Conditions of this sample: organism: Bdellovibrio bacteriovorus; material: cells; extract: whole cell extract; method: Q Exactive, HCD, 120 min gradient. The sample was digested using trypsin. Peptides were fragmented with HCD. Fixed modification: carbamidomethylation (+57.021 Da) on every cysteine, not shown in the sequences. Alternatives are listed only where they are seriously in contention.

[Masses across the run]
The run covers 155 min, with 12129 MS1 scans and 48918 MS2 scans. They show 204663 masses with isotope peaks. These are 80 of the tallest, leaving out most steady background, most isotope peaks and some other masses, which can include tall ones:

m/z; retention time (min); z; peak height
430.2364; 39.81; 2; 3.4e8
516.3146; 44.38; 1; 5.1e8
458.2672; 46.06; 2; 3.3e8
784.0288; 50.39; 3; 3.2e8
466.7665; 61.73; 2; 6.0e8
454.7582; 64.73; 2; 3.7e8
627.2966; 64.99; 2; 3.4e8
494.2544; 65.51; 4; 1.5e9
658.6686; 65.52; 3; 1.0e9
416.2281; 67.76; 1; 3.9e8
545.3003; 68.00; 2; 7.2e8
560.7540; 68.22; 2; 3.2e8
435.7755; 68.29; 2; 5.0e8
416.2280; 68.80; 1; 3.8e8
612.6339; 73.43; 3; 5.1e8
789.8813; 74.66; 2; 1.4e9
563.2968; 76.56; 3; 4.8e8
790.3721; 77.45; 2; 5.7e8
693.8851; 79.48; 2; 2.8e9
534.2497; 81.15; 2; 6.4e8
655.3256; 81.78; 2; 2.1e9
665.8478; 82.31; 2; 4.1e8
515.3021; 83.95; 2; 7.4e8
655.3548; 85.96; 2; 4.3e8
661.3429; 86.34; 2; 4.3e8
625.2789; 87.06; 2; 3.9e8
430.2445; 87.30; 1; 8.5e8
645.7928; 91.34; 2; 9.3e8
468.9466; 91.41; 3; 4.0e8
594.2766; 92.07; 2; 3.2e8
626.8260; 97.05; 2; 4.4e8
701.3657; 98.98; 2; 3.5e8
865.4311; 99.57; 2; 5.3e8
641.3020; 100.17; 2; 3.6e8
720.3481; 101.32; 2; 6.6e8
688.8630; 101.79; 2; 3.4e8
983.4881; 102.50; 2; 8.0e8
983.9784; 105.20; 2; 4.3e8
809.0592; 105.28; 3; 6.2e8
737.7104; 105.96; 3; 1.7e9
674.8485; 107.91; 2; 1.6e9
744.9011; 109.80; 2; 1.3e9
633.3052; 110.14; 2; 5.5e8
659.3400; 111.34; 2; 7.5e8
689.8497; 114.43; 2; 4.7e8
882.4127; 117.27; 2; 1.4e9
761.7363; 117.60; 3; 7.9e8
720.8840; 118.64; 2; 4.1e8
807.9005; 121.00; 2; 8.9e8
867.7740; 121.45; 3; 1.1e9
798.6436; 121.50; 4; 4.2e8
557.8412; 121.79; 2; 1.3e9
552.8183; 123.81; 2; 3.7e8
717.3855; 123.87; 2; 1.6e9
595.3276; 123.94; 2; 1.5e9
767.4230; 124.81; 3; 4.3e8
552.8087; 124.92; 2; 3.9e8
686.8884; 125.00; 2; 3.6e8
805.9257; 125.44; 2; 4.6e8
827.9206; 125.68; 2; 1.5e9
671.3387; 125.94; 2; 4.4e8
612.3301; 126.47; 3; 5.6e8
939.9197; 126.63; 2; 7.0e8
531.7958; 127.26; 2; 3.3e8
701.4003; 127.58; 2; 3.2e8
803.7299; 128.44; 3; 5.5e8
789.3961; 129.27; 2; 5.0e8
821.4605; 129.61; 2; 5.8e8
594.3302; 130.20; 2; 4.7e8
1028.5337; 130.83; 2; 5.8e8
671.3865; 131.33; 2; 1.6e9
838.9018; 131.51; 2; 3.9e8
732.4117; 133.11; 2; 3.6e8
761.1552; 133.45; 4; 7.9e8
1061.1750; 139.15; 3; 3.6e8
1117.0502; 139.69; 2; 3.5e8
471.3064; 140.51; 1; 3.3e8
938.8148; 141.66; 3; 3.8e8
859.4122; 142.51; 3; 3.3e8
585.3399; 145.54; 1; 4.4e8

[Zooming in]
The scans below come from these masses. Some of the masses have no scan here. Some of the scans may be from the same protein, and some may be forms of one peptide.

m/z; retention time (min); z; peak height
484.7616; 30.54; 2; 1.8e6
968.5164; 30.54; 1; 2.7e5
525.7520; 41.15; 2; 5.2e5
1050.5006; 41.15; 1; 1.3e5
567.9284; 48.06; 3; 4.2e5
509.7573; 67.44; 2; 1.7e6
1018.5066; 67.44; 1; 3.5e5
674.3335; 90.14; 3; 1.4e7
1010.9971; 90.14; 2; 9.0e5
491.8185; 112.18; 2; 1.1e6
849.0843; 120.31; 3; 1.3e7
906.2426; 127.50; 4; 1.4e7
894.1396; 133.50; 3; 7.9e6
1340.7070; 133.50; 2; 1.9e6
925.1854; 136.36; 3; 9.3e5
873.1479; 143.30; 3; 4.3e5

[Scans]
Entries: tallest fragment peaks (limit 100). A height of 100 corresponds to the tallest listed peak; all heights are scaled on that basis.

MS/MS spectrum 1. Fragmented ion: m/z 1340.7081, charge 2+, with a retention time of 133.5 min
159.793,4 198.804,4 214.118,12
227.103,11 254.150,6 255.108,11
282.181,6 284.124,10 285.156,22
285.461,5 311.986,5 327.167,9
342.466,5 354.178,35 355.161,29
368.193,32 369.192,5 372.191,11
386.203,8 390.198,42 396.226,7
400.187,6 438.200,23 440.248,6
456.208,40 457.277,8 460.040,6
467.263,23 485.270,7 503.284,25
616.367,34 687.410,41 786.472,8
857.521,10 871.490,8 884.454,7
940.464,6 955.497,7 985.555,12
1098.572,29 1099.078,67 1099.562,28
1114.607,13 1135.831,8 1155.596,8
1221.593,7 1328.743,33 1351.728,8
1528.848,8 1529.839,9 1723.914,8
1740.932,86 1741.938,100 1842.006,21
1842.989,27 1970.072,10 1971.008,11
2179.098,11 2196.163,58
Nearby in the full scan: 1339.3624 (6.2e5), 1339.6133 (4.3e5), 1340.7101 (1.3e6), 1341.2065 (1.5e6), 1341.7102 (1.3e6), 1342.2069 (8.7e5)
Sequence: VNASLPEGATPDTVTLEQAVALINEK - 99%
Source protein: DNA topoisomerase 1 (topA, Q6MP96)
Labelled peaks: [(214.118, "b(2)"), (227.103, "internal PE"), (284.124, "internal PEG"), (285.156, "b(3)"), (327.167, "internal GATP"), (354.178, "b(4)-H2O"), (355.161, "b(4)-NH3"), (372.191, "b(4)"), (386.203, "internal NASL"), (390.198, "y(3)"), (456.208, "internal PEGAT"), (457.277, "a(5)"), (467.263, "b(5)-H2O"), (485.270, "b(5)"), (503.284, "y(4)"), (616.367, "y(5)"), (687.410, "y(6)"), (786.472, "y(7)"), (857.521, "y(8)"), (940.464, "b(10)"), (985.555, "y(9)"), (1098.572, "y(21)++"), (1099.078, "y(21)++ isotope"), (1114.607, "y(10)"), (1328.743, "y(12)"), (1528.848, "y(14)"), (1529.839, "y(14) isotope"), (1723.914, "y(16)-NH3"), (1740.932, "y(16)"), (1741.938, "y(16) isotope"), (1842.006, "y(17)"), (1970.072, "y(19)"), (2179.098, "y(21)-NH3"), (2196.163, "y(21)")]

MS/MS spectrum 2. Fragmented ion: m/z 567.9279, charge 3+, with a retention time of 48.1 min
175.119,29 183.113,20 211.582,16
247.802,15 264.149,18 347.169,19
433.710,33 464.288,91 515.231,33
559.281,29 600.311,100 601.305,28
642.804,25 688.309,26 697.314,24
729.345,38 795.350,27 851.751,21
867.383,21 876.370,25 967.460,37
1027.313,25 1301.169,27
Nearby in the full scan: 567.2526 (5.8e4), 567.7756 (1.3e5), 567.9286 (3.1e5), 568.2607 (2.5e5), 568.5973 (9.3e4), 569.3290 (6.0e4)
Sequence: INQM[+15.9949]TMTHEGPVGDR - 60%; else INQMTM[+15.9949]THEGPVGDR - 30%
Positional isomers that this scan does not fully resolve.
Source protein: MOSC domain-containing protein (B9G79_07485, A0A1Z3N7J6)
Labelled peaks (best match): [(175.119, "y(1)"), (347.169, "y(3)"), (433.710, "y(8)++"), (600.311, "y(6)"), (729.345, "y(7)"), (967.460, "y(9)")]

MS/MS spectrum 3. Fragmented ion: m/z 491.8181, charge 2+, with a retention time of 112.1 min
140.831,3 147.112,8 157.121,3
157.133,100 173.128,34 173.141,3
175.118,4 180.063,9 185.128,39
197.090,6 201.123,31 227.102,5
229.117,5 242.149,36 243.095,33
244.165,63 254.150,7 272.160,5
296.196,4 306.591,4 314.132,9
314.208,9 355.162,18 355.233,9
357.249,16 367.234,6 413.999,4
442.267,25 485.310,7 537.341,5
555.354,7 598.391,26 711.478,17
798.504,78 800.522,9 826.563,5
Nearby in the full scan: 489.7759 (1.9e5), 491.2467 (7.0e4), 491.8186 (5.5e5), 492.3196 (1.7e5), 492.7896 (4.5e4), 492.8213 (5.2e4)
Sequence: ALSLLQLPK - 99%
Source protein: DNA topoisomerase 1 (topA, Q6MP96)
Labelled peaks: [(147.112, "y(1)"), (157.133, "a(2)"), (173.128, "internal LS-CO"), (185.128, "b(2)"), (201.123, "internal LS"), (242.149, "internal LQ"), (244.165, "y(2)"), (254.150, "b(3)-H2O"), (272.160, "b(3)"), (296.196, "internal LSL-H2O"), (314.208, "internal LSL"), (355.233, "internal LLQ"), (357.249, "y(3)"), (367.234, "b(4)-H2O"), (442.267, "internal SLLQ"), (485.310, "y(4)"), (598.391, "y(5)"), (711.478, "y(6)"), (798.504, "y(7)")]

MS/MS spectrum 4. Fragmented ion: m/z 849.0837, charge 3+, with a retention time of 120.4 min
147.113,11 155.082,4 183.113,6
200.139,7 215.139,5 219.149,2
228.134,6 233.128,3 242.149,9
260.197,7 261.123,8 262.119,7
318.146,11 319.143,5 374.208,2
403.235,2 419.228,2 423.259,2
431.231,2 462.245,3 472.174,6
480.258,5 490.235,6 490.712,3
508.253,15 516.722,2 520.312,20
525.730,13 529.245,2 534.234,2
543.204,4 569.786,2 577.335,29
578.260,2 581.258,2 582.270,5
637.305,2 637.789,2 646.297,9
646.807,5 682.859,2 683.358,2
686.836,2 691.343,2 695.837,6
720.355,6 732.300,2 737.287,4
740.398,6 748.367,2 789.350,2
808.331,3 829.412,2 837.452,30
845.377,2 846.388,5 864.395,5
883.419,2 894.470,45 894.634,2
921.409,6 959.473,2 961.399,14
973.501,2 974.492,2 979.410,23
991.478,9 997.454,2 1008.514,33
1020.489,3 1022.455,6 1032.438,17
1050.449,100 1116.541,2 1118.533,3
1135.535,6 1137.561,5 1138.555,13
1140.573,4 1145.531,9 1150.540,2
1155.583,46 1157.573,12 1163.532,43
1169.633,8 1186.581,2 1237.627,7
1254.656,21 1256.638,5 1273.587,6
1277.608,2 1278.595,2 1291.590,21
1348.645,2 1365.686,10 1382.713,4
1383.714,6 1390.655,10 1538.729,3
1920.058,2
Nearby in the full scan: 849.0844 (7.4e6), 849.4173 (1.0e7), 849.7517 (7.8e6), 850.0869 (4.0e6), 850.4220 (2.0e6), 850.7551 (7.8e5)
Sequence: ELGAHPDSGDAIQVFNGPYGPYIK - 99%
Source protein: DNA topoisomerase 1 (topA, Q6MP96)
Labelled peaks: [(147.113, "y(1)"), (155.082, "internal GP"), (200.139, "internal QV-CO"), (215.139, "a(2)"), (228.134, "internal QV"), (233.128, "internal PY-CO"), (242.149, "internal IQ"), (260.197, "y(2)"), (261.123, "internal PY"), (262.119, "internal FN"), (318.146, "internal GPY"), (319.143, "internal FNG"), (374.208, "internal PYI"), (419.228, "y(7)++"), (423.259, "y(3)"), (431.231, "internal GPYI"), (480.258, "a(5)"), (490.235, "b(5)-H2O"), (508.253, "b(5)"), (516.722, "b(11)-H2O++"), (520.312, "y(4)"), (525.730, "b(11)++"), (543.204, "internal PDSGDA"), (569.786, "y(10)-NH3++"), (577.335, "y(5)"), (578.260, "internal PYGPY"), (582.270, "b(12)++"), (637.789, "b(13)-NH3++"), (646.297, "b(13)++"), (686.836, "b(14)-H2O++"), (691.343, "internal PYGPYI"), (695.837, "b(14)++"), (740.398, "y(6)"), (789.350, "b(8)-H2O"), (837.452, "y(7)"), (894.470, "y(8)"), (961.399, "b(10)-H2O"), (979.410, "b(10)"), (991.478, "y(9)-NH3"), (1008.514, "y(9)"), (1022.455, "a(11)"), (1032.438, "b(11)-H2O"), (1050.449, "b(11)"), (1135.535, "a(12)"), (1138.555, "y(10)-NH3"), (1145.531, "b(12)-H2O"), (1155.583, "y(10)"), (1163.532, "b(12)"), (1237.627, "y(11)-NH3"), (1254.656, "y(11)"), (1273.587, "b(13)-H2O"), (1291.590, "b(13)"), (1365.686, "y(12)-NH3"), (1382.713, "y(12)"), (1383.714, "y(12) isotope"), (1390.655, "b(14)")]

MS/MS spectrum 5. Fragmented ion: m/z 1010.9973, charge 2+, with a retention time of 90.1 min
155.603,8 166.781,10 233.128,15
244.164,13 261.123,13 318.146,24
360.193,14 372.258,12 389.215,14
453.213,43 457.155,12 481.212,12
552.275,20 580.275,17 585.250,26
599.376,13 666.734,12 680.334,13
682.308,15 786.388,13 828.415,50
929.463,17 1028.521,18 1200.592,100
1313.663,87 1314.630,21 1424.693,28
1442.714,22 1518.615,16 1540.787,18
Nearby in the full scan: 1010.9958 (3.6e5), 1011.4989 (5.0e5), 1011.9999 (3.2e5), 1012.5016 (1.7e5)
Sequence: YGPYVQLGDVTPEDDKPK - 98%
Source protein: DNA topoisomerase 1 (topA, Q6MP96)
Labelled peaks: [(233.128, "internal PY-CO"), (244.164, "y(2)"), (261.123, "internal PY"), (318.146, "b(3)"), (360.193, "internal PYV"), (372.258, "y(3)"), (453.213, "a(4)"), (457.155, "internal PEDD"), (481.212, "b(4)"), (580.275, "b(5)"), (585.250, "internal PEDDK"), (682.308, "internal PEDDKP"), (828.415, "y(7)"), (929.463, "y(8)"), (1028.521, "y(9)"), (1200.592, "y(11)"), (1313.663, "y(12)"), (1424.693, "y(13)-NH3"), (1540.787, "y(14)")]

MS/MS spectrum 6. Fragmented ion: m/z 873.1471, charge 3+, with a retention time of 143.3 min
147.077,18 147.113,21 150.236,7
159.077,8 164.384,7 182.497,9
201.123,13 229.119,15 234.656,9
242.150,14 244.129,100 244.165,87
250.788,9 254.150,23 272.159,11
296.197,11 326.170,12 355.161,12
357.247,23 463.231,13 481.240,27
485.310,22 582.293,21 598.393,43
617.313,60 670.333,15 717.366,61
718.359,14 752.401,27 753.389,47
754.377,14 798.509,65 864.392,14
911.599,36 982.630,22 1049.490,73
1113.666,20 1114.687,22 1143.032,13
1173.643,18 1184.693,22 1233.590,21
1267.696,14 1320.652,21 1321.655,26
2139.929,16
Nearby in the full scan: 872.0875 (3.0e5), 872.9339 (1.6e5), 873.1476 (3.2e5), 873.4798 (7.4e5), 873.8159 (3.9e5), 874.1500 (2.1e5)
Relative to scan 3, the neutral mass is about 1634.80 Da heavier. The peaks in common include scan 3's y(1), y(2), y(3), y(4), y(5) and y(7).
Sequence: ASLPPGTQPEQVDLAMALSLLQLPK - 99%
Source protein: DNA topoisomerase 1 (topA, Q6MP96)
Labelled peaks: [(147.113, "y(1)"), (159.077, "b(2)"), (244.165, "y(2)"), (254.150, "b(3)-H2O"), (272.159, "b(3)"), (355.161, "internal QPE"), (357.247, "y(3)"), (481.240, "internal PPGTQ"), (485.310, "y(4)"), (598.393, "y(5)"), (752.401, "b(8)"), (798.509, "y(7)"), (911.599, "y(8)"), (982.630, "y(9)"), (1113.666, "y(10)"), (1173.643, "y(22)++"), (1184.693, "y(11)"), (1320.652, "b(13)"), (1321.655, "b(13) isotope")]

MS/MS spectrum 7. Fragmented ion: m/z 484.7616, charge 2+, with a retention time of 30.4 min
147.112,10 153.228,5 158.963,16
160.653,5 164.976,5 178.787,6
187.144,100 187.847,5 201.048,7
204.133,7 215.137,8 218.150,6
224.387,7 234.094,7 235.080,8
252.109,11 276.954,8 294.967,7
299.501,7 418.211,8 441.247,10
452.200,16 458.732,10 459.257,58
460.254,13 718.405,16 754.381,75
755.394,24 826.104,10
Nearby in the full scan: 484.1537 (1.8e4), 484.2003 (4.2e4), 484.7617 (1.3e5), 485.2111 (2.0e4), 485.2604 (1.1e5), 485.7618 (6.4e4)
Sequence: TLGTHPGTGK - 90%
Source protein: DNA topoisomerase 1 (topA, Q6MP96)
Labelled peaks: [(147.112, "y(1)"), (187.144, "a(2)"), (204.133, "y(2)"), (215.137, "b(2)"), (441.247, "y(5)-H2O"), (459.257, "y(5)"), (754.381, "y(8)")]

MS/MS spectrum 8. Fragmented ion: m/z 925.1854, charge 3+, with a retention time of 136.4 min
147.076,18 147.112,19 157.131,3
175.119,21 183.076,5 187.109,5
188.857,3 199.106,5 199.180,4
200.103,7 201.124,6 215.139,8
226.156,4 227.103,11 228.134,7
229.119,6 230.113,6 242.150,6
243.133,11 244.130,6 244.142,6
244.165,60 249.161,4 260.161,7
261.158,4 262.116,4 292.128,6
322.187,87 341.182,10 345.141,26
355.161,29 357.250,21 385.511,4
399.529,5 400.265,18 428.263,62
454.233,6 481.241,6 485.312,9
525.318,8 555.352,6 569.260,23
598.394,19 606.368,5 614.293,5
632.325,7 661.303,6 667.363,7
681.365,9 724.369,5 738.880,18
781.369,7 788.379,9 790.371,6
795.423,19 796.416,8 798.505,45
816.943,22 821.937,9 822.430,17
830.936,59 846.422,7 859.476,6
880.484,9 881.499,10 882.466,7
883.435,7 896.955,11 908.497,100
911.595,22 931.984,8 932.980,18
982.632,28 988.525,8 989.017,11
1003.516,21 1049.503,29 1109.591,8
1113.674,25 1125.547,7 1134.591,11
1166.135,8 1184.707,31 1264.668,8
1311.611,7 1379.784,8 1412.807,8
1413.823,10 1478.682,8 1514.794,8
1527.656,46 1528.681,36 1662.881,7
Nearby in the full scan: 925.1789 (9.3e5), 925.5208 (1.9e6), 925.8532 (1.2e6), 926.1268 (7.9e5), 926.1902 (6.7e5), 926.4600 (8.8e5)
Against scan 6, this peptide measures about 156.11 Da heavier. Recurring here: scan 6's y(3), y(4), y(5), y(7), y(8), y(9), y(10) and y(11). Shifted by that mass: that scan's b(8) to 908.497 (b(9) here).
Sequence: RASLPPGTQPEQVDLAMALSLLQLPK - 99%
Source protein: DNA topoisomerase 1 (topA, Q6MP96)
Labelled peaks: [(147.112, "y(1)"), (199.106, "internal PE-CO"), (201.124, "internal SL"), (226.156, "y(2)-H2O"), (227.103, "internal PE"), (228.134, "internal QV"), (229.119, "internal DL"), (230.113, "internal TQ"), (242.150, "internal LQ"), (244.165, "y(2)"), (355.161, "internal QPE"), (357.250, "y(3)"), (400.265, "a(4)"), (428.263, "b(4)"), (454.233, "internal PEQV"), (481.241, "internal PPGTQ"), (485.312, "y(4)"), (525.318, "b(5)"), (569.260, "internal PEQVD"), (598.394, "y(5)"), (681.365, "b(13)++"), (738.880, "b(14)++"), (795.423, "b(15)++"), (798.505, "y(7)"), (821.937, "b(16)-H2O++"), (822.430, "b(16)-NH3++"), (830.936, "b(16)++"), (908.497, "b(9)"), (911.595, "y(8)"), (931.984, "b(18)++"), (982.632, "y(9)"), (988.525, "b(19)++"), (1113.674, "y(10)"), (1134.591, "b(11)"), (1184.707, "y(11)"), (1412.807, "y(13)")]

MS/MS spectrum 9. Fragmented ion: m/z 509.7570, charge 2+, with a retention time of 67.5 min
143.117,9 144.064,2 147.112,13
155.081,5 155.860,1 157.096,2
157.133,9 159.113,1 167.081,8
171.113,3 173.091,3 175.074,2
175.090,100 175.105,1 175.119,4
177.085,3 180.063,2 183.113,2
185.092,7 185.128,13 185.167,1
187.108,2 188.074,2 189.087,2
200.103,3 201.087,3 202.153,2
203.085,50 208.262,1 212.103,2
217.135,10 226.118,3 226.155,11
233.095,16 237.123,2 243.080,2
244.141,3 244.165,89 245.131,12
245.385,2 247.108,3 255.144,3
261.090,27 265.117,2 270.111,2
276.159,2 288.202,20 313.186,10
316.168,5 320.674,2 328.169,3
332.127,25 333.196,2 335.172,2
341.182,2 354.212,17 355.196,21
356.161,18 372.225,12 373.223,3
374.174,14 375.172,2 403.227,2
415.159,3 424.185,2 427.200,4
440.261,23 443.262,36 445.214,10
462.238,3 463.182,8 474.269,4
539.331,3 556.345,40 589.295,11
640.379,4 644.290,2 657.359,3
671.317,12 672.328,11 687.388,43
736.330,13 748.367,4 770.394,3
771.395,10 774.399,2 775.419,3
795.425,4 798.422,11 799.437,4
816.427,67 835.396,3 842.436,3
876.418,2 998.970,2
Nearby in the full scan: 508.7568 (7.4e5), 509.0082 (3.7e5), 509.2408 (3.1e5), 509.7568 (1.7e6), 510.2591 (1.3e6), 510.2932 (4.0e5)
Sequence: AMEMLAQPK - 99%
Source protein: DNA topoisomerase 1 (topA, Q6MP96)
Labelled peaks: [(147.112, "y(1)"), (175.090, "a(2)"), (200.103, "internal AQ"), (203.085, "b(2)"), (217.135, "internal ML-CO"), (226.118, "internal QP"), (226.155, "y(2)-H2O"), (233.095, "internal ME-CO"), (243.080, "internal ME-H2O"), (244.165, "y(2)"), (245.131, "internal ML"), (261.090, "internal ME"), (313.186, "internal LAQ"), (316.168, "internal MLA"), (332.127, "b(3)"), (354.212, "y(3)-H2O"), (355.196, "y(3)-NH3"), (356.161, "internal EML-H2O"), (372.225, "y(3)"), (374.174, "internal EML"), (443.262, "y(4)"), (445.214, "internal EMLA"), (556.345, "y(5)"), (687.388, "y(6)"), (798.422, "y(7)-H2O"), (816.427, "y(7)")]
Looks chimeric with: LAVM[+15.9949]DADLR [z=2] - y(1) 175.119, b(2) 185.128, y(2) 288.202, y(3) 403.227, y(4) 474.269, y(5) 589.295, y(6) 736.330, y(7) 835.396

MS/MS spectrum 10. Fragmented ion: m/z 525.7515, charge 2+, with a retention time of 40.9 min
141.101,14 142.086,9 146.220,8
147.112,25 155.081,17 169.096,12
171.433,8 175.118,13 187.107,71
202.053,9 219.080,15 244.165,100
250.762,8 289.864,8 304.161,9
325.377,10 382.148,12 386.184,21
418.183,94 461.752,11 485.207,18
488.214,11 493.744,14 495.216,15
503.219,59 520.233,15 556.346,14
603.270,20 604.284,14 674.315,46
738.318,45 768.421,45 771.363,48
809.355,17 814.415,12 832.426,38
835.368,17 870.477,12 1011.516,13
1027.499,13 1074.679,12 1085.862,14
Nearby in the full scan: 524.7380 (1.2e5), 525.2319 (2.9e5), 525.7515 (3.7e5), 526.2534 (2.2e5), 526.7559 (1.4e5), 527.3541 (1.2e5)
Against scan 9, the neutral mass is about 31.99 Da heavier. Shared peaks include that scan's y(1), y(2) and y(5).
Sequence: AM[+15.9949]EM[+15.9949]LAQPK - 99%
Source protein: DNA topoisomerase 1 (topA, Q6MP96)
Labelled peaks: [(147.112, "y(1)"), (155.081, "b(2)-CH4SO"), (219.080, "b(2)"), (244.165, "y(2)"), (556.346, "y(5)"), (768.421, "y(7)-CH4SO"), (814.415, "y(7)-H2O"), (832.426, "y(7)")]

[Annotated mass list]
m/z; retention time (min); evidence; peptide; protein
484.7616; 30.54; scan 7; TLGTHPGTGK; topA
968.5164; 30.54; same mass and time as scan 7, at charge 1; TLGTHPGTGK; topA
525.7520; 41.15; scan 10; AM[+15.9949]EM[+15.9949]LAQPK; topA
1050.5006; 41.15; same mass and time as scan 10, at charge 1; AM[+15.9949]EM[+15.9949]LAQPK; topA
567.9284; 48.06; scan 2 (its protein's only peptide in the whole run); INQM[+15.9949]TMTHEGPVGDR (site uncertain); MOSC domain-containing protein (A0A1Z3N7J6) (rests on one peptide)
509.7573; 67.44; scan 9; AMEMLAQPK; topA
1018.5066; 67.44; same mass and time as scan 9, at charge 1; AMEMLAQPK; topA
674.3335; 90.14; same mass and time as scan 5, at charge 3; YGPYVQLGDVTPEDDKPK; topA
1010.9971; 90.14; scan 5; YGPYVQLGDVTPEDDKPK; topA
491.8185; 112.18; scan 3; ALSLLQLPK; topA
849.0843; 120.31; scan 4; ELGAHPDSGDAIQVFNGPYGPYIK; topA
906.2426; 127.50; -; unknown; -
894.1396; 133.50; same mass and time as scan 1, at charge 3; VNASLPEGATPDTVTLEQAVALINEK; topA
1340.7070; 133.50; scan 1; VNASLPEGATPDTVTLEQAVALINEK; topA
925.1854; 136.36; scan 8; RASLPPGTQPEQVDLAMALSLLQLPK; topA
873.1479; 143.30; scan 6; ASLPPGTQPEQVDLAMALSLLQLPK; topA

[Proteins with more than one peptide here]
- Scans 1, 3, 4, 5, 6, 7, 8, 9 and 10: 8 peptides of DNA topoisomerase 1 (topA, Q6MP96). These scans cover residues 688-741, 777-785, 796-819 and 823-848 of its 909 residues.